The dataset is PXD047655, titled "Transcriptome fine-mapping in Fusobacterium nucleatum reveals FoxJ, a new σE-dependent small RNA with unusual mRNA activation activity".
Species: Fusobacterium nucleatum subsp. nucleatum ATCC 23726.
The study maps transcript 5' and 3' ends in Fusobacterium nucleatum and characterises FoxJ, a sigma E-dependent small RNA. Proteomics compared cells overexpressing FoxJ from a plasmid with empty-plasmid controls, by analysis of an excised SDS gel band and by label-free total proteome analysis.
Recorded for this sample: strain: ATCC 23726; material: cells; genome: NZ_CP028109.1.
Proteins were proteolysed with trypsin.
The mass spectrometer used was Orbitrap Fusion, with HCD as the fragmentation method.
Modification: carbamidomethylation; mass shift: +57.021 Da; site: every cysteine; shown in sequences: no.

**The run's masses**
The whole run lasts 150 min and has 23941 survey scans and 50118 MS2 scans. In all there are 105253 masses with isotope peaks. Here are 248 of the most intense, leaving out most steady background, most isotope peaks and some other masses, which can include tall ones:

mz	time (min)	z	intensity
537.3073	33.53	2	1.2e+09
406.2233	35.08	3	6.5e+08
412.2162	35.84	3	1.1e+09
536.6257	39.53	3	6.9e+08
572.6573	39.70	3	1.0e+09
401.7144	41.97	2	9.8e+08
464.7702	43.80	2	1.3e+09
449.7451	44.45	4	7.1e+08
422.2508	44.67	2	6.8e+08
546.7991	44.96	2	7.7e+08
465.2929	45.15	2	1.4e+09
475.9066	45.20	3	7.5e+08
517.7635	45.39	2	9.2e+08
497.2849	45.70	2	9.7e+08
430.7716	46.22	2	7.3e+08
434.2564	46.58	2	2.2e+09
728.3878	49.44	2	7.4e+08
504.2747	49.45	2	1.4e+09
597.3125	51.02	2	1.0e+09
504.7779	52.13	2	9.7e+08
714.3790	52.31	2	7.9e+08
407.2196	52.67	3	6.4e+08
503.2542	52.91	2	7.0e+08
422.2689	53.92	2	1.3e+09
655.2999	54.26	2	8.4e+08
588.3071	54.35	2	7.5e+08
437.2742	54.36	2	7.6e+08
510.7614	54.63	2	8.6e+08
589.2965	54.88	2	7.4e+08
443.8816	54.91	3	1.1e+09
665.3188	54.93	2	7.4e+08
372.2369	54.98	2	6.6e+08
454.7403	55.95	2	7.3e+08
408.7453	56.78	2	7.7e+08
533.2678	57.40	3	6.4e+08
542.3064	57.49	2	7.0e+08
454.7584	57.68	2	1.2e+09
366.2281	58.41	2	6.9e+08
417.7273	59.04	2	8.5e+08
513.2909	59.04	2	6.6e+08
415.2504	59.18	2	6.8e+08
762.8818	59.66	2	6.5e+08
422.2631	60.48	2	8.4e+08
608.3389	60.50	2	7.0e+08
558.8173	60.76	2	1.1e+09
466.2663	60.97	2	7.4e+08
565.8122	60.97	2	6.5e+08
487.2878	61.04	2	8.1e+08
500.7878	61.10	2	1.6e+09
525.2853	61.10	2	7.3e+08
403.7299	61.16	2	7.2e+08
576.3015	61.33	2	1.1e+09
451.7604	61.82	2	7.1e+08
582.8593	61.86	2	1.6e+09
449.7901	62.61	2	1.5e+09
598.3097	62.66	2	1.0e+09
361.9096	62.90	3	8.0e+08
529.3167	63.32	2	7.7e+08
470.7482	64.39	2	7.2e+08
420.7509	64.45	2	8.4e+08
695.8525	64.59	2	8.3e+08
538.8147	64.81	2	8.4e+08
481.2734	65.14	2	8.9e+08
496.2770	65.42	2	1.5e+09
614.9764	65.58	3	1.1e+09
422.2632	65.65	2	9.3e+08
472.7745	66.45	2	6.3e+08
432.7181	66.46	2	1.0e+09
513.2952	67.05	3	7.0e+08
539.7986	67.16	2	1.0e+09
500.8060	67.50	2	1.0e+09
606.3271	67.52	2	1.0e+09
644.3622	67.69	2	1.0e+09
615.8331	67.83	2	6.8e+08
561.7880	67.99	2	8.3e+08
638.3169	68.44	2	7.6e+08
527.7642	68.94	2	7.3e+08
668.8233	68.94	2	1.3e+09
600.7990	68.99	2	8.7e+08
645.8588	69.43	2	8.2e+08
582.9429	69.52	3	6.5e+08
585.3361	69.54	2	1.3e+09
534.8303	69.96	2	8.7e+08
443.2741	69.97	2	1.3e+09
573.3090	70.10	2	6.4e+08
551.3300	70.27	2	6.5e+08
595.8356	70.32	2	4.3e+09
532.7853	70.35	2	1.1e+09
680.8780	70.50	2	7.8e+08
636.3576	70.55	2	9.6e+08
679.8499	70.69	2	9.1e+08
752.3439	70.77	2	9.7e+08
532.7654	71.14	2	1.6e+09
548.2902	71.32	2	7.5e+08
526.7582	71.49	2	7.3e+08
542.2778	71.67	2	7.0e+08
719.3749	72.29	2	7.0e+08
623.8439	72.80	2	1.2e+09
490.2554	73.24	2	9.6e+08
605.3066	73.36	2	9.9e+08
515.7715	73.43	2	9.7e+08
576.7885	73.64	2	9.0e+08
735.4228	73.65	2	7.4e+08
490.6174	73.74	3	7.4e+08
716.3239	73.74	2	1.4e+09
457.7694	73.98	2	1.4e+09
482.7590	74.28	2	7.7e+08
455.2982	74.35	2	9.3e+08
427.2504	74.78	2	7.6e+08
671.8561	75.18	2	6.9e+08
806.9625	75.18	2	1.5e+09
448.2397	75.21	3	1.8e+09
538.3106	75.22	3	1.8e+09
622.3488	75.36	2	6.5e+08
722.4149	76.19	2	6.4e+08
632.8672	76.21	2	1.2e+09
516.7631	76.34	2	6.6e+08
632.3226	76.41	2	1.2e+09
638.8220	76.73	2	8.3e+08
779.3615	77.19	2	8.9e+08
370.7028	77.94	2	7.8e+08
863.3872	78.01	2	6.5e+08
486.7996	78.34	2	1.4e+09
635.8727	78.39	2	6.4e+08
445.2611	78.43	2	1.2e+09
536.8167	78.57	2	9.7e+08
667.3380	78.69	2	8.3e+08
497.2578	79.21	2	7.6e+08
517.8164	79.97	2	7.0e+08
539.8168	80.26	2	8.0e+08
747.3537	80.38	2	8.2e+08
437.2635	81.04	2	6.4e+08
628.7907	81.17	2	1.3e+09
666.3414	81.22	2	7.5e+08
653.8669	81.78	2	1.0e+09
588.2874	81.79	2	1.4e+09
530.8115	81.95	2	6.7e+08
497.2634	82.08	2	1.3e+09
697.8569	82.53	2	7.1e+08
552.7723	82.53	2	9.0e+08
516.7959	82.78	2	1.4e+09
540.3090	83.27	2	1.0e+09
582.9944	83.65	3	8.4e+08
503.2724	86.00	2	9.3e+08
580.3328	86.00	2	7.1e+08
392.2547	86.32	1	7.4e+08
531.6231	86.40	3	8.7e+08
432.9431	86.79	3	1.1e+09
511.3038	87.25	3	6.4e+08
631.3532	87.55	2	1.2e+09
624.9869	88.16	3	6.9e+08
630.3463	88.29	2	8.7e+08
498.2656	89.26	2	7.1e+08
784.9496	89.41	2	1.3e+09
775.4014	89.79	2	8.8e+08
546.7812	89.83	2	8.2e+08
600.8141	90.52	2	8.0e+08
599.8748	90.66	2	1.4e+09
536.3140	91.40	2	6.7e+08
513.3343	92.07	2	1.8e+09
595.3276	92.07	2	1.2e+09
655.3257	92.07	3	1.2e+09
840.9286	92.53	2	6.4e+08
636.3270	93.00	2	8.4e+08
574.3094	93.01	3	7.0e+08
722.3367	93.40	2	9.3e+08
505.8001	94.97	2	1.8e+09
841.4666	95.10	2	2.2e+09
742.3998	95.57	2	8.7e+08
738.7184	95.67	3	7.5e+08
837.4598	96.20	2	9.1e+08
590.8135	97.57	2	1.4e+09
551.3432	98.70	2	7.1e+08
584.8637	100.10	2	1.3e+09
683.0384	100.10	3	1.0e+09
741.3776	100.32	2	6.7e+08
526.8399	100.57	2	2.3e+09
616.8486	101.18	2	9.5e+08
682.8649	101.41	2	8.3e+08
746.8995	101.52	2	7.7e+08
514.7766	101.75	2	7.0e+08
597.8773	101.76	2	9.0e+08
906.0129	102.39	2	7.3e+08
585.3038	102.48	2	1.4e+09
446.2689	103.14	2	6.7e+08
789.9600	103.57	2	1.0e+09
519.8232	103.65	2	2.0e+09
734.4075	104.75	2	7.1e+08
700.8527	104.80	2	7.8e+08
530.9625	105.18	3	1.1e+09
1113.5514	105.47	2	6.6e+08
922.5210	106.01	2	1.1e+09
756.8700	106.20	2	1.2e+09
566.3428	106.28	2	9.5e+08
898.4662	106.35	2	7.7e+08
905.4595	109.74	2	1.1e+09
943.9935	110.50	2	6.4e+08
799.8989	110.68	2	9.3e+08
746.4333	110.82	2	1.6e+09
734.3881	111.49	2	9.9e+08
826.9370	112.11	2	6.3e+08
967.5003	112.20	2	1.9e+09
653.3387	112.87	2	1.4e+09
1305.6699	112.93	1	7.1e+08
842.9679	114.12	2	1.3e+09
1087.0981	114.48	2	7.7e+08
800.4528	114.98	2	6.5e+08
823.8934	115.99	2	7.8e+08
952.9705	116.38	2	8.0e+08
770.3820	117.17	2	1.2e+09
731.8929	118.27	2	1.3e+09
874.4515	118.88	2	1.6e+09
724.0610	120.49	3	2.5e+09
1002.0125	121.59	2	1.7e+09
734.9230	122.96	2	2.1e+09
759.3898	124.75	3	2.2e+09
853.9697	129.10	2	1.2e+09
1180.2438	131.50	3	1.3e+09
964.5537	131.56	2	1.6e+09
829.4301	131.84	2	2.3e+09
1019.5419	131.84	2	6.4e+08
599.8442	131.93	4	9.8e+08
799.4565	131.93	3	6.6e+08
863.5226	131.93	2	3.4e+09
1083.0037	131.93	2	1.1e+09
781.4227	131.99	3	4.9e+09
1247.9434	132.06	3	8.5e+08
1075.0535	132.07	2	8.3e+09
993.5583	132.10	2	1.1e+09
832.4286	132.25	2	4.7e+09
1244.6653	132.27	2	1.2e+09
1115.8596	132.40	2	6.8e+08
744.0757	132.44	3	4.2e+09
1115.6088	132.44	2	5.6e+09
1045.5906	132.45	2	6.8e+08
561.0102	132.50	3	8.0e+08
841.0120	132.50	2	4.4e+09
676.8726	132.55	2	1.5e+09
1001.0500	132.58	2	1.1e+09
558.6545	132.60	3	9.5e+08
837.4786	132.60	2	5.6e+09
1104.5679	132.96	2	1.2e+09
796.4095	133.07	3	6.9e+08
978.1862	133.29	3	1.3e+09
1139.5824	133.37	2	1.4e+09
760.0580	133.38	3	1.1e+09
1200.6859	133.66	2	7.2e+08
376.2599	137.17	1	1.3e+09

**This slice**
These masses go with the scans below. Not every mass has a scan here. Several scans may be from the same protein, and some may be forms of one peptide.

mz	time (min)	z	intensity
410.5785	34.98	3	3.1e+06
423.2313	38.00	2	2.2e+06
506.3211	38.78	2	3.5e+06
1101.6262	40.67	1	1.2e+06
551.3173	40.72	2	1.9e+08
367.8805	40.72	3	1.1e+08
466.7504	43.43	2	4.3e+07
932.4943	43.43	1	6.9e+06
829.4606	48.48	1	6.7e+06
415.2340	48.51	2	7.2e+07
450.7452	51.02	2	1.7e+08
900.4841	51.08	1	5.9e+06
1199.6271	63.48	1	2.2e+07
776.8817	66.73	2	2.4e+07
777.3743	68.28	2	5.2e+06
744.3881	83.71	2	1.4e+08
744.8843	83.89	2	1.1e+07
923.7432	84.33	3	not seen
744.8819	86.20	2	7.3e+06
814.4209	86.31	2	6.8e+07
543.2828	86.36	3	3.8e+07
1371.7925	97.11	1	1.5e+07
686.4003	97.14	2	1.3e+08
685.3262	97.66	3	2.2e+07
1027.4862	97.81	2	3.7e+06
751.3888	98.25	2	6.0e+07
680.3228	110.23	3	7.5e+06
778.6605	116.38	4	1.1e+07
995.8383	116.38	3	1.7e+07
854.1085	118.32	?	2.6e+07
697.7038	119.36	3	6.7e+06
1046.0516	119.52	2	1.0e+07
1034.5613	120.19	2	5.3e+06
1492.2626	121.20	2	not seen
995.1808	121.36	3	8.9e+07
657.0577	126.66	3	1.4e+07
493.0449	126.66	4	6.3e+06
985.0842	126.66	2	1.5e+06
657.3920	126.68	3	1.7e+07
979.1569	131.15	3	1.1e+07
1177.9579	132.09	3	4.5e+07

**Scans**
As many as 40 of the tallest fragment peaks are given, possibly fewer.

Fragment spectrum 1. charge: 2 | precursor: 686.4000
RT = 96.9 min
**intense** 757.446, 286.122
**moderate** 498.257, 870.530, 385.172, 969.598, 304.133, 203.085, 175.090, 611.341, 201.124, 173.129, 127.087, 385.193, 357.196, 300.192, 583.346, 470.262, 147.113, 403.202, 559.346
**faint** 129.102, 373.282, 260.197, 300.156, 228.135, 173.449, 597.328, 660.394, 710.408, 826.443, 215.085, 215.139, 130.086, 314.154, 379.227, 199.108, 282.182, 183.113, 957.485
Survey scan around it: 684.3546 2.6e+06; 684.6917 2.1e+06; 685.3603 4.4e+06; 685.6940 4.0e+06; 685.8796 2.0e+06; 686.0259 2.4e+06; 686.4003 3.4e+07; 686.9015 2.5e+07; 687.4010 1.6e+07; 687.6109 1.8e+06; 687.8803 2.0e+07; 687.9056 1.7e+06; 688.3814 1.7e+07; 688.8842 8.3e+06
Fragment ions: {"147.113": "y1", "260.197": "y2", "373.282": "y3", "559.346": "y5", "660.394": "y6", "757.446": "y7", "379.227": "y7^2", "870.530": "y8", "969.598": "y9", "203.085": "b2", "304.133": "b3", "403.202": "b4", "129.102": "y1-18", "130.086": "y1-17", "286.122": "b3-18", "385.193": "b4-18", "175.090": "a2", "173.129": "int TV-28", "183.113": "int TV-18", "199.108": "int PT", "201.124": "int TV", "282.182": "int TVV-18", "300.156": "int GEI", "300.192": "int TVV", "385.172": "int PTGE", "498.257": "int PTGEI", "611.341": "int PTGEII"}
Best hit: AMTVVLPTGEIIK [99%]

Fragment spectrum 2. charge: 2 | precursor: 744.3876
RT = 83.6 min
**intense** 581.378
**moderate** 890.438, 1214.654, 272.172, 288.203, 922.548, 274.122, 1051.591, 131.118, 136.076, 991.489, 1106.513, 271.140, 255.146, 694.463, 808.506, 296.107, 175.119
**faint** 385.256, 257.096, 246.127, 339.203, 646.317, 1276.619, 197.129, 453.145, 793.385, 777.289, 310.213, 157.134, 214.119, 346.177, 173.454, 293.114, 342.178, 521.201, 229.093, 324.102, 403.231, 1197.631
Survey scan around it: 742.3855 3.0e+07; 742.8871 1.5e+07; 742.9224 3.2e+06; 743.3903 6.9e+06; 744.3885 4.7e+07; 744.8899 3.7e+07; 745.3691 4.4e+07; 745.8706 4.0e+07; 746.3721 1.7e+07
Fragment ions: {"175.119": "y1", "272.172": "y2", "385.256": "y3", "581.378": "y5", "694.463": "y6", "808.506": "y7", "922.548": "y8", "1051.591": "y9", "1214.654": "y10", "274.122": "b2", "255.146": "y2-17", "1197.631": "y10-17", "777.289": "b6-17", "246.127": "a2", "197.129": "int PV", "229.093": "int NN", "293.114": "int YE", "296.107": "int CY-28", "310.213": "int IPV", "324.102": "int CY", "342.178": "int NNI", "453.145": "int CYE", "521.201": "int YENN", "136.076": "Y immonium"}
Best hit: LCYENNIPVIPR [99%]
Looks chimeric with: VNGLDTPFGADDIR, 2+, precursor 745.37. Ions: b2 214.119, b3 271.140, y2 288.203, y3 403.231, y6 646.317, y7 793.385, y8 890.438, y9 991.489, y10 1106.513, y12 1276.619

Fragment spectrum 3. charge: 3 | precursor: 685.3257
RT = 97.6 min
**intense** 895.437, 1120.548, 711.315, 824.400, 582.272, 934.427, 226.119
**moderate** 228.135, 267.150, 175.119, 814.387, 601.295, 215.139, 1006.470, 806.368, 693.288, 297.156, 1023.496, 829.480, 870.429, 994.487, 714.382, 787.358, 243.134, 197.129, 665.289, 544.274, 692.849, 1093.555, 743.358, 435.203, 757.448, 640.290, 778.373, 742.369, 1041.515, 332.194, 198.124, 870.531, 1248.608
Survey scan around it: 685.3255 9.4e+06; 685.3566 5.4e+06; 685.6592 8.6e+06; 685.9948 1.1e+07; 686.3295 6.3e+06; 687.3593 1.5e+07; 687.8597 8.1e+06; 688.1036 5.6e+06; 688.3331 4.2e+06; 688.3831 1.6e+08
Fragment ions: {"175.119": "y1", "435.203": "y3", "582.272": "y4", "711.315": "y5", "824.400": "y6", "895.437": "y7", "1023.496": "y8", "1120.548": "y9", "1248.608": "y10", "693.288": "b5", "806.368": "b6", "934.427": "b7", "1006.470": "y8-17", "742.369": "b6-64", "870.429": "b7-64", "267.150": "a2", "665.289": "a5", "778.373": "a6", "198.124": "int QP-28", "215.139": "int LE-28", "226.119": "int QP", "243.134": "int LE", "297.156": "int PQA"}
Best hit: FFM(+15.99)NHLQPQALEFMER [99%]

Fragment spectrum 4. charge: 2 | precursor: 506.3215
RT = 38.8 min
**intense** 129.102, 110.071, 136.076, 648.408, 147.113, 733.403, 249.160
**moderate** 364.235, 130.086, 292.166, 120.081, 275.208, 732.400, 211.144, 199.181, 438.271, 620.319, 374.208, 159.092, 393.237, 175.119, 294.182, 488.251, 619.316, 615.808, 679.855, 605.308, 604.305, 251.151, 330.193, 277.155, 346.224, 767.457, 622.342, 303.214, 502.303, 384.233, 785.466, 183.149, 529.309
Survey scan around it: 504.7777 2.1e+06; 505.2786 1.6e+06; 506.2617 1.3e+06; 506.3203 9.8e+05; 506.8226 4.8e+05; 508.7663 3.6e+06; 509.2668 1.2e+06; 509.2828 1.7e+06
Fragment ions: {"147.113": "y1", "275.208": "y2", "438.271": "y3", "648.408": "y5", "785.466": "y6", "393.237": "y6^2", "364.235": "b3", "129.102": "y1-18", "130.086": "y1-17", "346.224": "b3-18", "199.181": "a2", "183.149": "int PI-28", "211.144": "int PI", "249.160": "int IY-28", "251.151": "int LH", "277.155": "int IY", "292.166": "int YK", "374.208": "int PIY", "502.303": "int PIYK", "110.071": "H immonium", "136.076": "Y immonium"}
Best hit: ILHPIYKK [99%]

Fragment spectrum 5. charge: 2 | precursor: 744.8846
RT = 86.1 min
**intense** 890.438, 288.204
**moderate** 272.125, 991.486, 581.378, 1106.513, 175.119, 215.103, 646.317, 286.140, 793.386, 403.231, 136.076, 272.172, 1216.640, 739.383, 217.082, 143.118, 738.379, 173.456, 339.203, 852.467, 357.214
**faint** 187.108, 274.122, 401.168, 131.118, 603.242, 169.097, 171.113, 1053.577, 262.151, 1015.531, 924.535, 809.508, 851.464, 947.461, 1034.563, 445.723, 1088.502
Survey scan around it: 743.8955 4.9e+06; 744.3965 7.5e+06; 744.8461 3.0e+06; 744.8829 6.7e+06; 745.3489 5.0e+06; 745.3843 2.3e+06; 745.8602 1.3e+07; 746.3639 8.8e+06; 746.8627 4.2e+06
Fragment ions: {"175.119": "y1", "272.172": "y2", "581.378": "y5", "274.122": "b2", "1034.563": "y9-18", "136.076": "Y immonium"}
Best hit: LCYEN(+0.98)NIPVIPR [20%]; alternatively LCYENNIPVIPR via the M+1 peak [20%]; alternatively LCYENN(+0.98)IPVIPR [15%]

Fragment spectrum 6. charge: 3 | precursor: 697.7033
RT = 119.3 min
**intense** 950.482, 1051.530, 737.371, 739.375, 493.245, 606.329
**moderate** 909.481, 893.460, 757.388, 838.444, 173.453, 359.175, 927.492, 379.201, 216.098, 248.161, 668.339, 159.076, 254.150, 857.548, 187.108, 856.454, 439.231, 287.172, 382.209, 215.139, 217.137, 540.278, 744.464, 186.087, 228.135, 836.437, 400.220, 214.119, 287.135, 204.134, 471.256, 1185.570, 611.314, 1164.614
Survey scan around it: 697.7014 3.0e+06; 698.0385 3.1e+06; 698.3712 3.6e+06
Fragment ions: {"248.161": "y2", "379.201": "y3", "493.245": "y4", "606.329": "y5", "737.371": "y6", "836.437": "y7", "893.460": "y8", "950.482": "y9", "1051.530": "y10", "1164.614": "y11", "186.087": "b3", "287.135": "b4", "757.388": "b10", "856.454": "b11", "927.492": "b12", "439.231": "b6-18", "540.278": "b7-18", "668.339": "b9-18", "739.375": "b10-18", "838.444": "b11-18", "909.481": "b12-18", "159.076": "int GT", "214.119": "int GGV", "215.139": "int LT", "216.098": "int GTG", "228.135": "int LN", "359.175": "int MLN"}
Best hit: GAGTGLTGAAVAITGGVMLNMTK [98%]

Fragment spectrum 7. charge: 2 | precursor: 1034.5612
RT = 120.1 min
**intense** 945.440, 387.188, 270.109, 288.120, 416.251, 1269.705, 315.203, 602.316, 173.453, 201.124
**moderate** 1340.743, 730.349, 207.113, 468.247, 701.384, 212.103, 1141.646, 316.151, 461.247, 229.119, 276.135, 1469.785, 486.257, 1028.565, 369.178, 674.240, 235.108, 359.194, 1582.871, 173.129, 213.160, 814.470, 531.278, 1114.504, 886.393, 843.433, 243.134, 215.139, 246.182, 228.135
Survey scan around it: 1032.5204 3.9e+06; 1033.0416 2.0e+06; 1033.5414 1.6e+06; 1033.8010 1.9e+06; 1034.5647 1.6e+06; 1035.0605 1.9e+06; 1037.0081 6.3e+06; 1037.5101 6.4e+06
Fragment ions: {"315.203": "y3", "416.251": "y4", "531.278": "y5", "602.316": "y6", "701.384": "y7", "814.470": "y8", "1028.565": "y10", "1141.646": "y11", "1269.705": "y13", "1340.743": "y14", "1469.785": "y15", "1582.871": "y16", "288.120": "b3", "387.188": "b4", "486.257": "b5", "201.124": "y2-17", "270.109": "b3-18", "369.178": "b4-18", "468.247": "b5-18", "359.194": "a4", "213.160": "int VL", "215.139": "int LE-28", "229.119": "int EV", "243.134": "int LE", "316.151": "int SEV"}
Best hit: ASEVVLEAGALDVLVADTPAK [99%]

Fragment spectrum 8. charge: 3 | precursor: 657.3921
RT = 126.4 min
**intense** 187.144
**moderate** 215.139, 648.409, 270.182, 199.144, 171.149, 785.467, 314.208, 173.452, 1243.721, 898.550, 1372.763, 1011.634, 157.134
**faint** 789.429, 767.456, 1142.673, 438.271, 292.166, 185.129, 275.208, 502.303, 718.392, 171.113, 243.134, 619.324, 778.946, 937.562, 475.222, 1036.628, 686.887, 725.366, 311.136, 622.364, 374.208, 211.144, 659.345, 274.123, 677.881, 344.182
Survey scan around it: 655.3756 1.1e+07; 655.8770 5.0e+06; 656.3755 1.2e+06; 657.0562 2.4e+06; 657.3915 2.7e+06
Fragment ions: {"275.208": "y2", "438.271": "y3", "648.409": "y5", "785.467": "y6", "898.550": "y7", "1011.634": "y8", "1142.673": "y9", "1243.721": "y10", "622.364": "y10^2", "1372.763": "y11", "686.887": "y11^2", "778.946": "y13^2", "215.139": "b2", "314.208": "b3", "677.881": "y11-18^2", "187.144": "a2", "157.134": "int AI-28", "171.113": "int VA", "171.149": "int VV-28", "185.129": "int AI", "199.144": "int VV", "211.144": "int PI", "243.134": "int IE", "270.182": "int VVA", "292.166": "int YK", "344.182": "int IET", "374.208": "int PIY", "475.222": "int IETM", "502.303": "int PIYK"}
Best hit: TIVVAIETMILHPIYKK via the M+1 peak [99%]

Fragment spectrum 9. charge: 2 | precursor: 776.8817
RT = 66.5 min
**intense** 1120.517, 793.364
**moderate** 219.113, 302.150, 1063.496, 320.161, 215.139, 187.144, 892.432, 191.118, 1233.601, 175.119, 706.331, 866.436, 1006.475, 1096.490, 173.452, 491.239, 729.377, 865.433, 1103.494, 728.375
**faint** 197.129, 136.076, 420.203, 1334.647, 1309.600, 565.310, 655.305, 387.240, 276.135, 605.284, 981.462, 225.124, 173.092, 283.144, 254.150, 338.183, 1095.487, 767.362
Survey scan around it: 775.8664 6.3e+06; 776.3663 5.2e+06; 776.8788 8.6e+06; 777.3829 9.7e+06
Fragment ions: {"175.119": "y1", "420.203": "y4", "491.239": "y5", "605.284": "y6", "706.331": "y7", "793.364": "y8", "892.432": "y9", "1006.475": "y10", "1063.496": "y11", "1120.517": "y12", "1233.601": "y13", "1334.647": "y14", "219.113": "b2", "320.161": "b3", "1103.494": "y12-17", "302.150": "b3-18", "191.118": "a2", "173.092": "int AT", "187.144": "int TL-28", "197.129": "int TL-18", "215.139": "int TL"}
Best hit: FATLGGNVSTNAGGMR [99%]
Looks chimeric with: ELGGVDDHYNLYR, 2+, precursor 775.87. Ions: y2 338.183, y4 565.310, y5 728.375, y6 865.433, y8 1095.487

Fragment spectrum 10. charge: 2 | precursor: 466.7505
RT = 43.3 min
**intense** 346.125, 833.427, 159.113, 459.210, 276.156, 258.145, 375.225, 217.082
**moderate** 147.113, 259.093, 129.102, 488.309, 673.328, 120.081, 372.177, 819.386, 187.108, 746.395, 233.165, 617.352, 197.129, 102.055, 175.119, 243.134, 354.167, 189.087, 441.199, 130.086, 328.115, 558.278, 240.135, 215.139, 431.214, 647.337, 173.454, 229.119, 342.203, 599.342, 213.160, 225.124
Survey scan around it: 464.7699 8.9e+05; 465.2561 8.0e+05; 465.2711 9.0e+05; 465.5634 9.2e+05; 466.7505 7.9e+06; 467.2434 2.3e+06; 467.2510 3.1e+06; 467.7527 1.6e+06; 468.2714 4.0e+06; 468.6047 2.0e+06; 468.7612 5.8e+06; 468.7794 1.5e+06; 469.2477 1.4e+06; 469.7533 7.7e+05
Fragment ions: {"147.113": "y1", "276.156": "y2", "375.225": "y3", "488.309": "y4", "617.352": "y5", "746.395": "y6", "833.427": "y7", "187.108": "b2", "558.278": "b5", "129.102": "y1-18", "130.086": "y1-17", "258.145": "y2-18", "599.342": "y5-18", "159.113": "a2", "189.087": "int SE-28", "213.160": "int LV", "215.139": "int EL-28", "217.082": "int SE", "225.124": "int EL-18", "229.119": "int VE", "243.134": "int EL", "259.093": "int EE", "328.115": "int SEE-18", "342.203": "int ELV", "346.125": "int SEE", "354.167": "int EEL-18", "372.177": "int EEL", "459.210": "int SEEL", "102.055": "E immonium"}
Best hit: VSEELVEK [99%]

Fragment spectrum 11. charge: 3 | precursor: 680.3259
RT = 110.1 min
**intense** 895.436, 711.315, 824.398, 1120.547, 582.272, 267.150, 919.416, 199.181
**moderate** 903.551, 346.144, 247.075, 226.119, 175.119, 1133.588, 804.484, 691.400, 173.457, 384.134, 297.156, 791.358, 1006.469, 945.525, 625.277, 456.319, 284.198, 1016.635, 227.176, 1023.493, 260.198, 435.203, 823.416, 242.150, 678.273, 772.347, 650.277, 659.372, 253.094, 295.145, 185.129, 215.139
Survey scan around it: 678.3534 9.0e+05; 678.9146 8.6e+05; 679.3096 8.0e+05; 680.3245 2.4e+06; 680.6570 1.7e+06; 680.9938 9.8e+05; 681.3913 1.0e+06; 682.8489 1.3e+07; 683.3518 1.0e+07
Against scan 3, this peptide measures about 15.00 Da lighter. The peaks in common include scan 3's y1, y3, y4, y5, y6, y7, y8 and y9. Moved by the same mass: scan 3's b5 to 678.273, b6 to 791.358, b7 to 919.416.
Fragment ions: {"175.119": "y1", "435.203": "y3", "582.272": "y4", "711.315": "y5", "824.398": "y6", "895.436": "y7", "1023.493": "y8", "1120.547": "y9", "295.145": "b2", "678.273": "b5", "791.358": "b6", "919.416": "b7", "1006.469": "y8-17", "267.150": "a2", "650.277": "a5", "185.129": "int AL", "226.119": "int QP", "242.150": "int LQ", "247.075": "int MN(+0.98)", "253.094": "int N(+0.98)H", "297.156": "int PQA", "384.134": "int MN(+0.98)H"}
Best hit: FFMN(+0.98)HLQPQALEFMER [95%]

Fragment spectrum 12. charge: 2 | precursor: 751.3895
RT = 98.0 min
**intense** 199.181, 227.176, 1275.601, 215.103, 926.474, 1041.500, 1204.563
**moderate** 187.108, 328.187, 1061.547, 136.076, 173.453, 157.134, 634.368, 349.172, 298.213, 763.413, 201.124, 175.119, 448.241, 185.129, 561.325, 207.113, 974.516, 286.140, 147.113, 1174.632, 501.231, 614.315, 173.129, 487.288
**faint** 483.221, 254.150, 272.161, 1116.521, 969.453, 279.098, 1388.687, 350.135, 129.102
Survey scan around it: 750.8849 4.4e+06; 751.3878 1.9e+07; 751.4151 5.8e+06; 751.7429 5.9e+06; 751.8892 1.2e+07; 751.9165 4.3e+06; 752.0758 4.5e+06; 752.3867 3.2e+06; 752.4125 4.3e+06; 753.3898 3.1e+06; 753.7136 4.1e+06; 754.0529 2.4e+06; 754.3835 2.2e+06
Fragment ions: {"175.119": "y1", "634.368": "y5", "763.413": "y6", "926.474": "y7", "1041.500": "y8", "1204.563": "y9", "1275.601": "y10", "1388.687": "y11", "227.176": "b2", "298.213": "b3", "199.181": "a2", "157.134": "int LA-28", "185.129": "int LA", "279.098": "int YD", "350.135": "int AYD", "136.076": "Y immonium"}
Best hit: ILAYDYENFVVR [99%]
Looks chimeric with: DVLLSGGDALLVSDK, 2+, precursor 751.41. Ions: y1 147.113, b2 215.103, b3 328.187, y3 349.172, y4 448.241, y5 561.325, y10 974.516, y11 1061.547, y12 1174.632

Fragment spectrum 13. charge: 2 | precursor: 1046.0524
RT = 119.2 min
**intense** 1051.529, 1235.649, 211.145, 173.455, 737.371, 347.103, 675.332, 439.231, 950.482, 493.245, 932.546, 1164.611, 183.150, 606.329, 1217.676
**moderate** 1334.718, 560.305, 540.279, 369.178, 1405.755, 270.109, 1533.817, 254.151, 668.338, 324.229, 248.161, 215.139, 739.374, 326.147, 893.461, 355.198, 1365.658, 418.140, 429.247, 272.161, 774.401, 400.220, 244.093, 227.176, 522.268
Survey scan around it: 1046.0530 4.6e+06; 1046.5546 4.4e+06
The same neutral mass as scan 6, in a different charge state and at about the same time. Shared peaks include that scan's y2, y4, y5, y6, y8, y9, y10 and y11.
Fragment ions: {"248.161": "y2", "493.245": "y4", "606.329": "y5", "737.371": "y6", "893.461": "y8", "950.482": "y9", "1051.529": "y10", "1164.611": "y11", "1235.649": "y12", "1334.718": "y13", "1405.755": "y14", "1533.817": "y16", "326.147": "b5-18", "439.231": "b6-18", "540.279": "b7-18", "668.338": "b9-18", "739.374": "b10-18", "215.139": "int LT", "254.151": "int TGL-18", "272.161": "int TGL"}
Best hit: GAGTGLTGAAVAITGGVMLNMTK [99%]

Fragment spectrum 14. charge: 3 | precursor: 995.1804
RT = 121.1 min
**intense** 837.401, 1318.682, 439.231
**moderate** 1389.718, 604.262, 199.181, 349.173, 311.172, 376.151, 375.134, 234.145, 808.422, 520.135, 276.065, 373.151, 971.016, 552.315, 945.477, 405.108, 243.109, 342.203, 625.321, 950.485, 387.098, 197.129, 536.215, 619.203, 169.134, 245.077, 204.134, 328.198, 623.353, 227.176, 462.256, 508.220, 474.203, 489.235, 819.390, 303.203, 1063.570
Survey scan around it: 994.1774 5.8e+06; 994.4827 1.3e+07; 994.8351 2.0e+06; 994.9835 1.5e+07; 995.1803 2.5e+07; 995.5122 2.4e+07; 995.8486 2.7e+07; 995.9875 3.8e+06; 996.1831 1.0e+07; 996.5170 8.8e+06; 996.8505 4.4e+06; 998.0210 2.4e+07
Fragment ions: {"204.134": "y2", "303.203": "y3", "808.422": "y7", "945.477": "y8", "1318.682": "y11", "1389.718": "y12", "971.016": "y17^2", "227.176": "b2", "342.203": "b3", "199.181": "a2", "311.172": "int PVN", "375.134": "int CDV", "387.098": "int DEC-18", "405.108": "int DEC", "439.231": "int PVNQ", "474.203": "int CDVV", "520.135": "int DECD", "552.315": "int PVNQI", "623.353": "int PVNQIA"}
Best hit: LLDECDVVVPVNQIAPYLHYVNEVGK [90%]

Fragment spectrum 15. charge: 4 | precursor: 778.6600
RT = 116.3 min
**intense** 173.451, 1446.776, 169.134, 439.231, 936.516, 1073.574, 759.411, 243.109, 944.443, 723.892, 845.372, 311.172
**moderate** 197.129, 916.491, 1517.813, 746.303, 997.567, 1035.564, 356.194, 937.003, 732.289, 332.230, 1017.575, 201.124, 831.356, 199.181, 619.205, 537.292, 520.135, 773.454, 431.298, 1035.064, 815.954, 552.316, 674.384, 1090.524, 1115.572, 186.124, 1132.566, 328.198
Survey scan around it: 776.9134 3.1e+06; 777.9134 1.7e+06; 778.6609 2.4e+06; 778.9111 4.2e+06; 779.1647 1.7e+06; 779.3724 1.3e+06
Compared with scan 14, the neutral mass is about 128.09 Da heavier. Shifted by that mass: that scan's y2 to 332.230 (y3 here), y3 to 431.298 (y4 here), y7 to 936.516 (y8 here), y8 to 1073.574 (y9 here), y11 to 1446.776 (y12 here).
Fragment ions: {"332.230": "y3", "431.298": "y4", "674.384": "y6", "773.454": "y7", "936.516": "y8", "1073.574": "y9", "537.292": "y9^2", "1446.776": "y12", "723.892": "y12^2", "1517.813": "y13", "759.411": "y13^2", "815.954": "y14^2", "937.003": "y16^2", "1035.064": "y18^2", "746.303": "b6", "845.372": "b7", "944.443": "b8", "199.181": "a2", "169.134": "int VP-28", "186.124": "int GK", "197.129": "int VP", "243.109": "int NQ", "311.172": "int PVN", "356.194": "int NQI", "439.231": "int PVNQ", "520.135": "int DECD", "552.316": "int PVNQI", "1035.564": "y18^2 13C"}
Best hit: LLDECDVVVPVNQIAPYLHYVNEVGKK [99%]

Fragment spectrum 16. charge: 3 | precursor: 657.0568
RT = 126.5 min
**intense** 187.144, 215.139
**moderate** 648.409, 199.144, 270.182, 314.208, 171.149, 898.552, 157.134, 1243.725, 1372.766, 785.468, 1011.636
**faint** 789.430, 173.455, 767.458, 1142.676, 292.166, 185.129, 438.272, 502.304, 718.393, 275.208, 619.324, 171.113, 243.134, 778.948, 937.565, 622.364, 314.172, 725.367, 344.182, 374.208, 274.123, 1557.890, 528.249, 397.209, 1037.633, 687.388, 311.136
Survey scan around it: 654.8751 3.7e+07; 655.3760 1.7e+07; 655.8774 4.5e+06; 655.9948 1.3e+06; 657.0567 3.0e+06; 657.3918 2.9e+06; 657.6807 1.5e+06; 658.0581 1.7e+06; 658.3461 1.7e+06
Relative to scan 4, this peptide measures about 957.52 Da heavier. Recurring here: scan 4's y2, y3, y5 and y6.
Fragment ions: {"275.208": "y2", "438.272": "y3", "648.409": "y5", "785.468": "y6", "898.552": "y7", "1011.636": "y8", "1142.676": "y9", "1243.725": "y10", "622.364": "y10^2", "1372.766": "y11", "778.948": "y13^2", "215.139": "b2", "314.208": "b3", "187.144": "a2", "157.134": "int AI-28", "171.113": "int VA", "171.149": "int VV-28", "185.129": "int AI", "199.144": "int VV", "243.134": "int IE", "270.182": "int VVA", "292.166": "int YK", "314.172": "int AIE", "344.182": "int IET", "374.208": "int PIY", "502.304": "int PIYK"}
Best hit: TIVVAIETMILHPIYKK [99%]

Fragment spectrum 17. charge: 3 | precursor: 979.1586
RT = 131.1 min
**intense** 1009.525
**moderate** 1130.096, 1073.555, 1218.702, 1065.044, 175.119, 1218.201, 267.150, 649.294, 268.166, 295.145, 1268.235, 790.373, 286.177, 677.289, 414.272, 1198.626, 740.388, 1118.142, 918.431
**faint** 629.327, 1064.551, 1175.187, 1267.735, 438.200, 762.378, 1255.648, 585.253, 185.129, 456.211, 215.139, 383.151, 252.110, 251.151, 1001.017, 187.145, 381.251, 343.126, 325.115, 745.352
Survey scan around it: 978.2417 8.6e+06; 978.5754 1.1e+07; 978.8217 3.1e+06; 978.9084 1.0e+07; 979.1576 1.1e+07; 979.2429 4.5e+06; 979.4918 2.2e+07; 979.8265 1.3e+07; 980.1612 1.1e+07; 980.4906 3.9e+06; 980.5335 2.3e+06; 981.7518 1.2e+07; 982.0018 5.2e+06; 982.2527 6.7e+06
Fragment ions: {"175.119": "y1", "740.388": "y12^2", "1009.525": "y17^2", "1073.555": "y18^2", "1130.096": "y19^2", "1198.626": "y20^2", "1255.648": "y21^2", "295.145": "b2", "677.289": "b5", "790.373": "b6", "918.431": "b7", "1001.017": "y17-17^2", "1064.551": "y18-18^2", "1065.044": "y18-17^2", "267.150": "a2", "649.294": "a5", "762.378": "a6", "185.129": "int AL", "251.151": "int HL", "252.110": "int NH", "383.151": "int MNH"}
Best hit: FFMNHLQPQALEFMEREIVLASER [90%]

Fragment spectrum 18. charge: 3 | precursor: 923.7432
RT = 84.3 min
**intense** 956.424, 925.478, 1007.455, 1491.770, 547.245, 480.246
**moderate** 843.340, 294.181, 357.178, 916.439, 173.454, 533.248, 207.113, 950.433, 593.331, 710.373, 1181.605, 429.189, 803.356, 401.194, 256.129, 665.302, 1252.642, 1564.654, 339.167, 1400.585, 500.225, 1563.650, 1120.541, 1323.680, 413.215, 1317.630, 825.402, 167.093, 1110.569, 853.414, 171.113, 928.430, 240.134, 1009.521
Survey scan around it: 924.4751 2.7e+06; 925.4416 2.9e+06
Fragment ions: {"294.181": "y2", "480.246": "y4", "593.331": "y5", "853.414": "y7", "1400.585": "y12", "1563.650": "y13", "429.189": "b4", "500.225": "b5", "843.340": "b9", "956.424": "b10", "547.245": "b11^2", "950.433": "y8-18", "207.113": "a2", "401.194": "a4", "928.430": "a10", "1564.654": "y13 13C"}
Best hit: SFGHAGDGNLHIYACSNDMEIGEFK [90%]

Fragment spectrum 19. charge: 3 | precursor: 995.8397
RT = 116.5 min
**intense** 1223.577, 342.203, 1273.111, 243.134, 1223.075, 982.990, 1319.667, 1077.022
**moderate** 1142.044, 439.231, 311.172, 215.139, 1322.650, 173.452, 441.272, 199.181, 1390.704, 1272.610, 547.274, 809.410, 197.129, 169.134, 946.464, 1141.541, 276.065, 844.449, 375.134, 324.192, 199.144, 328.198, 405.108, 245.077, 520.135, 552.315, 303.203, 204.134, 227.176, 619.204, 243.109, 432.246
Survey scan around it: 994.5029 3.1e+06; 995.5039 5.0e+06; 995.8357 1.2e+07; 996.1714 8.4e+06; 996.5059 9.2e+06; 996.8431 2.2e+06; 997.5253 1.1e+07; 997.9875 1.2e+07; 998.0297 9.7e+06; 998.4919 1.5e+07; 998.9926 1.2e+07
Fragment ions: {"204.134": "y2", "1322.650": "y23^2", "227.176": "b2", "342.203": "b3", "324.192": "b3-18", "199.181": "a2"}
Best hit: LLDECDVVVPVNQIAPYLHYVNETGK [60%]

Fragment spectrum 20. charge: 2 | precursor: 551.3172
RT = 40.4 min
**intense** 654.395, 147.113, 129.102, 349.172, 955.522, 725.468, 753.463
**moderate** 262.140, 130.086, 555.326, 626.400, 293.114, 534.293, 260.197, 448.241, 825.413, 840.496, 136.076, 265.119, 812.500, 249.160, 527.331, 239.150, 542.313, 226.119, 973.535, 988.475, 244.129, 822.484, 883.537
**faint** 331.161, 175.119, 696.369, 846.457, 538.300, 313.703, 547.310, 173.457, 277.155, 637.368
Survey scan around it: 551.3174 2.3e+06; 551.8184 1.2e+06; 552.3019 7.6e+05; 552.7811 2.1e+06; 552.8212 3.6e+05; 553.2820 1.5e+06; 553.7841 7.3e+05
Fragment ions: {"147.113": "y1", "262.140": "y2", "349.172": "y3", "448.241": "y4", "547.310": "y5", "846.457": "y8", "555.326": "b5", "654.395": "b6", "753.463": "b7", "840.496": "b8", "955.522": "b9", "129.102": "y1-18", "130.086": "y1-17", "244.129": "y2-18", "331.161": "y3-18", "239.150": "b2-17", "538.300": "b5-17", "637.368": "b6-17", "822.484": "b8-18", "527.331": "a5", "626.400": "a6", "725.468": "a7", "812.500": "a8", "542.313": "precursor-18^2"}
Best hit: VREGIVVSDK [99%]

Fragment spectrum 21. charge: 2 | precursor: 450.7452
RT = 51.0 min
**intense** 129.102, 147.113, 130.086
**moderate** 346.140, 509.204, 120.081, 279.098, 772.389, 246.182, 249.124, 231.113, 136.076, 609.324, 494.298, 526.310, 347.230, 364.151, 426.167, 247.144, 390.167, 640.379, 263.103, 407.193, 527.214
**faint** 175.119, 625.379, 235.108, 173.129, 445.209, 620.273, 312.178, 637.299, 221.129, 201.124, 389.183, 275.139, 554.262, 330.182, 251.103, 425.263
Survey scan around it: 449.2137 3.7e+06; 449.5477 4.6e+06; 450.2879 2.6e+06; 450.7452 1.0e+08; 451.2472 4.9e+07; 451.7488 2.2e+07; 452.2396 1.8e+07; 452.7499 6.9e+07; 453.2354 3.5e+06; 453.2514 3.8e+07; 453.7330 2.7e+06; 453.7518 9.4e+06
Fragment ions: {"147.113": "y1", "246.182": "y2", "347.230": "y3", "494.298": "y4", "609.324": "y5", "772.389": "y6", "407.193": "b3", "554.262": "b4", "129.102": "y1-18", "130.086": "y1-17", "275.139": "b2-17", "389.183": "b3-18", "390.167": "b3-17", "637.299": "b5-18", "173.129": "int TV-28", "201.124": "int TV", "221.129": "int FT-28", "231.113": "int FT-18", "235.108": "int DF-28", "249.124": "int FT", "251.103": "int YD-28", "263.103": "int DF", "279.098": "int YD", "346.140": "int DFT-18", "364.151": "int DFT", "426.167": "int YDF", "527.214": "int YDFT", "120.081": "F immonium", "136.076": "Y immonium"}
Best hit: KYDFTVK [99%]

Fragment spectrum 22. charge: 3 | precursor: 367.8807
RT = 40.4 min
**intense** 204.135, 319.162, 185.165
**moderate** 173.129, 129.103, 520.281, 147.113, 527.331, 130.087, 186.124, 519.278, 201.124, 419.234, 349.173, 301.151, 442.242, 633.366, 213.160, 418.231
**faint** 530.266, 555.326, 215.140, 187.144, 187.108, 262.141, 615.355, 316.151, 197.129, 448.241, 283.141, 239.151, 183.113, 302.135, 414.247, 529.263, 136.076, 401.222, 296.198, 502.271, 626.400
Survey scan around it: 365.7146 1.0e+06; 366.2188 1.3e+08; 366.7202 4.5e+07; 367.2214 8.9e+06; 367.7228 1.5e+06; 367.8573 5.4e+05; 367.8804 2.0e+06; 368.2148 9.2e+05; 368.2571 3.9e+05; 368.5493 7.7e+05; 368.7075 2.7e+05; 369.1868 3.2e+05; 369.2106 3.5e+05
The same neutral mass as scan 20, in a different charge state and at about the same time. Recurring here: scan 20's b5, y1, y2, y3 and y4.
Fragment ions: {"147.113": "y1", "262.141": "y2", "349.173": "y3", "448.241": "y4", "442.242": "b4", "555.326": "b5", "129.103": "y1-18", "130.087": "y1-17", "239.151": "b2-17", "414.247": "a4", "527.331": "a5"}
Best hit: VREGIVVSDK [90%]

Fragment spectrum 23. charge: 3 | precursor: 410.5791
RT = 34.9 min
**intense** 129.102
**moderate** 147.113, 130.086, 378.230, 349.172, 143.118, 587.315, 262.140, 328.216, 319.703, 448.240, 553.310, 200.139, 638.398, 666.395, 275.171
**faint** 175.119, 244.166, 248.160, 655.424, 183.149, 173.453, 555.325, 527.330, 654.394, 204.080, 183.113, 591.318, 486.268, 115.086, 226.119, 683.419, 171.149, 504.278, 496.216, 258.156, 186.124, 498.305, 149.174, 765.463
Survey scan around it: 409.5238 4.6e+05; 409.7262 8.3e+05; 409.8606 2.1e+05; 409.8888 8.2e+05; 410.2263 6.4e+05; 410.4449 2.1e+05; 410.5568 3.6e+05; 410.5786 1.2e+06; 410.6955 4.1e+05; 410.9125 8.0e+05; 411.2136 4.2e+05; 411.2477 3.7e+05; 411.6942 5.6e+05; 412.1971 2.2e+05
Against scan 22, the neutral mass is about 128.10 Da heavier. Shared peaks include scan 22's y1, y2, y3 and y4. Moved by the same mass: that scan's b5 to 683.419 (b6 here).
Fragment ions: {"147.113": "y1", "262.140": "y2", "349.172": "y3", "448.240": "y4", "683.419": "b6", "129.102": "y1-18", "130.086": "y1-17", "553.310": "b5-17", "666.395": "b6-17", "765.463": "b7-17", "655.424": "a6"}
Best hit: KVREGIVVSDK [99%]

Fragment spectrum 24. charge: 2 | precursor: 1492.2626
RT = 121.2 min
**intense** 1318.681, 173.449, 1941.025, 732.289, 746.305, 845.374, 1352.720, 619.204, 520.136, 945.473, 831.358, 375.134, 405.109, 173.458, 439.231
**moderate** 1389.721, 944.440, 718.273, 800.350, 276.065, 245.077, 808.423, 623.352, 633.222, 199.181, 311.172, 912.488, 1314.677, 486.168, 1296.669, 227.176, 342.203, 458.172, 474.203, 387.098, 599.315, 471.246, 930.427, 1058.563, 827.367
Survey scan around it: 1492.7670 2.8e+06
The same neutral mass as scan 14, in a different charge state and at about the same time. Recurring here: that scan's b2, b3, y7, y8, y11 and y12.
Fragment ions: {"808.423": "y7", "945.473": "y8", "1058.563": "y9", "1318.681": "y11", "1389.721": "y12", "1941.025": "y17", "227.176": "b2", "342.203": "b3", "471.246": "b4", "746.305": "b6", "845.374": "b7", "944.440": "b8", "827.367": "b7-18", "199.181": "a2", "311.172": "int PVN", "375.134": "int CDV", "387.098": "int DEC-18", "405.109": "int DEC", "439.231": "int PVNQ", "474.203": "int CDVV", "520.136": "int DECD", "623.352": "int PVNQIA"}
Best hit: LLDECDVVVPVNQIAPYLHYVNEVGK [90%]

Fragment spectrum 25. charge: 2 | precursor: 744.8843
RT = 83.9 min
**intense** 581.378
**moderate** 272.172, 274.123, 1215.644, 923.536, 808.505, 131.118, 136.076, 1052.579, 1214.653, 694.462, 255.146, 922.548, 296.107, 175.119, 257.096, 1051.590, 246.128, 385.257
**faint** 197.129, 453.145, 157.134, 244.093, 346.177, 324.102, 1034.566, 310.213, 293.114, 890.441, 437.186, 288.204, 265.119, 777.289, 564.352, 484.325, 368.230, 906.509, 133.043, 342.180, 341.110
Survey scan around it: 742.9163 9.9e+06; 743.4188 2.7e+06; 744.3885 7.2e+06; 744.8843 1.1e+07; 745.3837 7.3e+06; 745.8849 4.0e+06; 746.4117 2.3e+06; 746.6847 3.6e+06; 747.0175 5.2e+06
Against scan 2, this peptide measures about 0.99 Da heavier. The peaks in common include that scan's b2, y1, y2, y3, y5, y6 and y7. Shifted by that mass: scan 2's y8 to 923.536, y9 to 1052.579, y10 to 1215.644.
Fragment ions: {"175.119": "y1", "272.172": "y2", "385.257": "y3", "484.325": "y4", "581.378": "y5", "694.462": "y6", "808.505": "y7", "923.536": "y8", "1052.579": "y9", "1215.644": "y10", "274.123": "b2", "437.186": "b3", "255.146": "y2-17", "368.230": "y3-17", "564.352": "y5-17", "906.509": "y8-17", "1034.566": "y9-18", "777.289": "b6-18", "246.128": "a2", "197.129": "int PV", "265.119": "int YE-28", "293.114": "int YE", "296.107": "int CY-28", "310.213": "int IPV", "324.102": "int CY", "453.145": "int CYE", "133.043": "C(cam) immonium", "136.076": "Y immonium"}
Best hit: LCYEN(+0.98)NIPVIPR [85%]; alternatively LCYENNIPVIPR via the M+1 peak [10%]

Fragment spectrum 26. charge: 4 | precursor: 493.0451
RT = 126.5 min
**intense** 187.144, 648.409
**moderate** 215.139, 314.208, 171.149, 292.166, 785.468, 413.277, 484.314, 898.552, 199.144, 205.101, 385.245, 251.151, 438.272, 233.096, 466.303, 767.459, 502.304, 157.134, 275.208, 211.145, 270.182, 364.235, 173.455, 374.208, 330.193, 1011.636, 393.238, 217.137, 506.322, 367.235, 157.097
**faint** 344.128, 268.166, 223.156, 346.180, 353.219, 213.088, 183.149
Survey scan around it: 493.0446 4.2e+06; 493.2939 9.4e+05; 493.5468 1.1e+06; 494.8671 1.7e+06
The same neutral mass as scan 16, at another charge and at about the same time. The peaks in common include that scan's b2, b3, y2, y3, y5, y6, y7 and y8.
Fragment ions: {"275.208": "y2", "438.272": "y3", "648.409": "y5", "785.468": "y6", "393.238": "y6^2", "898.552": "y7", "1011.636": "y8", "506.322": "y8^2", "215.139": "b2", "314.208": "b3", "413.277": "b4", "484.314": "b5", "466.303": "b5-18", "187.144": "a2", "171.149": "int VV-28", "183.149": "int PI-28", "199.144": "int VV", "205.101": "int TM-28", "211.145": "int PI", "223.156": "int LH-28", "233.096": "int TM", "251.151": "int LH", "270.182": "int VVA", "292.166": "int YK", "346.180": "int TMI", "364.235": "int ILH", "374.208": "int PIY", "502.304": "int PIYK"}
Best hit: TIVVAIETMILHPIYKK [99%]

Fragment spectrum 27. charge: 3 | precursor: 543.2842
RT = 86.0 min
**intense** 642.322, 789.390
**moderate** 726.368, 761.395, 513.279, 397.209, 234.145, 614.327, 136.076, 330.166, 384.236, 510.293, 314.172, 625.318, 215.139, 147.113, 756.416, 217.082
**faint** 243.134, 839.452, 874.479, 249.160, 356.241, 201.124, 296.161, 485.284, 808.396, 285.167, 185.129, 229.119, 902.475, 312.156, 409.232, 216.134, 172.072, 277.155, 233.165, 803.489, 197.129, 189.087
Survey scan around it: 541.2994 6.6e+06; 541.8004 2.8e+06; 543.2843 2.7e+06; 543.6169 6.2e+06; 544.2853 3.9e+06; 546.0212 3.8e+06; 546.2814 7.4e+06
Fragment ions: {"147.113": "y1", "234.145": "y2", "397.209": "y3", "510.293": "y4", "625.318": "y5", "726.368": "y6", "839.452": "y7", "285.167": "b2", "384.236": "b3", "513.279": "b4", "642.322": "b5", "789.390": "b6", "902.475": "b7", "216.134": "y2-18", "356.241": "a3", "485.284": "a4", "614.327": "a5", "761.395": "a6", "874.479": "a7", "189.087": "int TD-28", "197.129": "int LT-18", "201.124": "int VE-28", "215.139": "int LT", "217.082": "int TD", "229.119": "int VE", "249.160": "int IY-28", "277.155": "int IY", "312.156": "int LTD-18", "330.166": "int LTD", "136.076": "Y immonium"}
Best hit: RQVEEFLTDIYSK [99%]

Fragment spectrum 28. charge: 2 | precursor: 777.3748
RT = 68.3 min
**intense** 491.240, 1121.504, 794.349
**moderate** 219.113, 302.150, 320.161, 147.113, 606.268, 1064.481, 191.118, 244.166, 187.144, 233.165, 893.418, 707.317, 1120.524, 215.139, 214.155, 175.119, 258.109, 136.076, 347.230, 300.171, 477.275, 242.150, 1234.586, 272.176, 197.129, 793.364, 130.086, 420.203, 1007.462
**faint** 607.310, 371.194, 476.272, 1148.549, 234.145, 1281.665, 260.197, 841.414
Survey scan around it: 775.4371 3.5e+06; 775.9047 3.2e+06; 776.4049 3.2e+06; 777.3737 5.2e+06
Relative to scan 9, the neutral mass is about 0.99 Da heavier. Shared peaks include that scan's b2, b3, y1, y4 and y5. Shifted by that mass: scan 9's y6 to 606.268, y7 to 707.317, y8 to 794.349, y9 to 893.418, y10 to 1007.462.
Fragment ions: {"175.119": "y1", "420.203": "y4", "491.240": "y5", "606.268": "y6", "707.317": "y7", "794.349": "y8", "893.418": "y9", "1007.462": "y10", "1064.481": "y11", "1121.504": "y12", "1234.586": "y13", "219.113": "b2", "320.161": "b3", "302.150": "b3-18", "191.118": "a2", "187.144": "int TL-28", "197.129": "int TL-18", "215.139": "int TL"}
Best hit: FATLGGNVSTN(+0.98)AGGMR [99%]

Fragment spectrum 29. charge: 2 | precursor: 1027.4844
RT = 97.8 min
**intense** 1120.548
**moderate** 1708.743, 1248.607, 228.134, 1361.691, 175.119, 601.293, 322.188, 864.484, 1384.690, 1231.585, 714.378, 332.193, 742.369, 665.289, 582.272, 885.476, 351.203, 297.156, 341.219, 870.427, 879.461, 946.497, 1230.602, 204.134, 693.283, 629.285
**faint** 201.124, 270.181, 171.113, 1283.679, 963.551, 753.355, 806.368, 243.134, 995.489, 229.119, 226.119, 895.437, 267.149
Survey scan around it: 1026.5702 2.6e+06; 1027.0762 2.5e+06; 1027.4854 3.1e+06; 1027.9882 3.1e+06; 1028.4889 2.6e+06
The same neutral mass as scan 3, at another charge and at about the same time. Shared peaks include scan 3's b5, b6, y1, y4, y7, y9 and y10.
Fragment ions: {"175.119": "y1", "582.272": "y4", "895.437": "y7", "1120.548": "y9", "1248.607": "y10", "1361.691": "y11", "693.283": "b5", "806.368": "b6", "1230.602": "y10-18", "1231.585": "y10-17", "629.285": "b5-64", "742.369": "b6-64", "870.427": "b7-64", "267.149": "a2", "665.289": "a5", "995.489": "precursor-64^2", "226.119": "int QP", "243.134": "int LE", "297.156": "int PQA"}
Best hit: FFM(+15.99)NHLQPQALEFMER [90%]

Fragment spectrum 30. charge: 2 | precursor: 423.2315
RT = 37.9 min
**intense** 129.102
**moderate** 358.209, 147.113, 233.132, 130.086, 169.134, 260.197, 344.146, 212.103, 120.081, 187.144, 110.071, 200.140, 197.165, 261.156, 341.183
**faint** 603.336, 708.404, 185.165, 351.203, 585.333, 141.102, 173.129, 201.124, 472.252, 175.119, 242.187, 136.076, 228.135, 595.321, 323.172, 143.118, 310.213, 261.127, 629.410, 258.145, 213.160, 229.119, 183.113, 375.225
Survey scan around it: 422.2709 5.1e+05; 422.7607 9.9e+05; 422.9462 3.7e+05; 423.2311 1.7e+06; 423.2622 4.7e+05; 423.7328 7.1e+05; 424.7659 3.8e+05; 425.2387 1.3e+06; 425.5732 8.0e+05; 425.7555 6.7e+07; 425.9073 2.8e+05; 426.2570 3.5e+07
Fragment ions: {"147.113": "y1", "261.156": "y2", "358.209": "y3", "472.252": "y4", "585.333": "y5", "261.127": "b2", "129.102": "y1-18", "130.086": "y1-17", "341.183": "y3-17", "310.213": "b3-64", "233.132": "a2"}
Best hit: M(+15.99)ILNPNK [99%]

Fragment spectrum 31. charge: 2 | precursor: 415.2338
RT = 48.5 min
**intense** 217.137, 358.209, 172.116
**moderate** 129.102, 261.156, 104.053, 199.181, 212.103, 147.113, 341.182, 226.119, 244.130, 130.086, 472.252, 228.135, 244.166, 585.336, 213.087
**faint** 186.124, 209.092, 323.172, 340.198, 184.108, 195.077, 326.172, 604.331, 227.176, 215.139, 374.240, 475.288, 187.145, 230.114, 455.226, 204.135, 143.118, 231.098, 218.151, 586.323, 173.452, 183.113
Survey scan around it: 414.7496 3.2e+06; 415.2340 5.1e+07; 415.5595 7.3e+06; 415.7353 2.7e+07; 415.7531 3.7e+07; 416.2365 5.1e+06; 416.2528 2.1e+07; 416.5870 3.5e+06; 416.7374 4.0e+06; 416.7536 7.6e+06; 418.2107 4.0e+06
Relative to scan 30, this peptide measures about 16.00 Da lighter. Recurring here: scan 30's y1, y2 and y5.
Fragment ions: {"147.113": "y1", "261.156": "y2", "585.336": "y5", "129.102": "y1-18", "130.086": "y1-17", "244.130": "y2-17", "340.198": "y3-18", "341.182": "y3-17", "217.137": "a2", "184.108": "int NP-28", "199.181": "int IL-28", "212.103": "int NP", "227.176": "int IL", "228.135": "int LN", "104.053": "M immonium"}
Best hit: MILNPNK [99%]

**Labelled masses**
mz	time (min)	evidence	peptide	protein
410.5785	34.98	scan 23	KVREGIVVSDK	rpsQ
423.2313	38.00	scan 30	M(+15.99)ILNPNK	glcD
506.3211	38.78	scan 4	ILHPIYKK	rpsQ
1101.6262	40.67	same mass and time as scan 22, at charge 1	VREGIVVSDK	rpsQ
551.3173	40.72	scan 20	VREGIVVSDK	rpsQ
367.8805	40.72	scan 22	VREGIVVSDK	rpsQ
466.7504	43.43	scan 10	VSEELVEK	glcD
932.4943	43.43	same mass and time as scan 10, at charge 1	VSEELVEK	glcD
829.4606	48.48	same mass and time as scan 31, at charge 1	MILNPNK	glcD
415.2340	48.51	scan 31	MILNPNK	glcD
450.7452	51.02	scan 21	KYDFTVK	glcD
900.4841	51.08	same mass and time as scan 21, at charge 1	KYDFTVK	glcD
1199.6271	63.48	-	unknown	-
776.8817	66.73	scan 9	FATLGGNVSTNAGGMR	glcD
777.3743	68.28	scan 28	FATLGGNVSTN(+0.98)AGGMR	glcD
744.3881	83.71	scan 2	LCYENNIPVIPR	glcD
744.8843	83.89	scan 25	LCYEN(+0.98)NIPVIPR	glcD
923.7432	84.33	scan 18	SFGHAGDGNLHIYACSNDMEIGEFK	glcD
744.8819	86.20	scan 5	LCYEN(+0.98)NIPVIPR (only a guess)	glcD, if the peptide is right
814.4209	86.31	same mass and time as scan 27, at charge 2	RQVEEFLTDIYSK	glcD
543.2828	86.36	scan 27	RQVEEFLTDIYSK	glcD
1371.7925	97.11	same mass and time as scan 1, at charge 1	AMTVVLPTGEIIK	glcD
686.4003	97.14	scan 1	AMTVVLPTGEIIK	glcD
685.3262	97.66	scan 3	FFM(+15.99)NHLQPQALEFMER	glcD
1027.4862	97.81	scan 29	FFM(+15.99)NHLQPQALEFMER	glcD
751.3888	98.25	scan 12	ILAYDYENFVVR	glcD
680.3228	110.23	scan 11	FFMN(+0.98)HLQPQALEFMER	glcD
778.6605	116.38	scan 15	LLDECDVVVPVNQIAPYLHYVNEVGKK	glcD
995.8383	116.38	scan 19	LLDECDVVVPVNQIAPYLHYVNETGK (uncertain)	a variant or close relative of glcD, if the peptide is right
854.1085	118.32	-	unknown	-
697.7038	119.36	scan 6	GAGTGLTGAAVAITGGVMLNMTK	glcD
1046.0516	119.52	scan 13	GAGTGLTGAAVAITGGVMLNMTK	glcD
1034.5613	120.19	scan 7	ASEVVLEAGALDVLVADTPAK	glcD
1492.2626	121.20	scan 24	LLDECDVVVPVNQIAPYLHYVNEVGK	glcD
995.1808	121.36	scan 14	LLDECDVVVPVNQIAPYLHYVNEVGK	glcD
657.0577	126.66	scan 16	TIVVAIETMILHPIYKK	rpsQ
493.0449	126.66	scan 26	TIVVAIETMILHPIYKK	rpsQ
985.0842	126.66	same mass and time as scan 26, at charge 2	TIVVAIETMILHPIYKK	rpsQ
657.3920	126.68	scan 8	TIVVAIETMILHPIYKK via the M+1 peak	rpsQ
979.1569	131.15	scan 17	FFMNHLQPQALEFMEREIVLASER	glcD
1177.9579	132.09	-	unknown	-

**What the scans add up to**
- Scans 1, 2, 3, 6, 7, 9, 10, 11, 12, 13, 14, 15, 17, 18, 21, 24, 25, 27, 28, 29, 30 and 31: 15 peptides of Putative glycolate oxidase, subunit GlcD (glcD, D5REL4). These scans cover residues 9-16, 66-100, 104-115, 144-159, 172-184, 246-269, 308-328, 349-419 and 464-470 of its 475 residues. Scans 5 and 19 may belong here too.
- Scans 4, 8, 16, 20, 22, 23 and 26: 4 peptides of Small ribosomal subunit protein uS17 (rpsQ, Q8RIG4). These scans cover residues 6-16 and 20-36 of its 83 residues.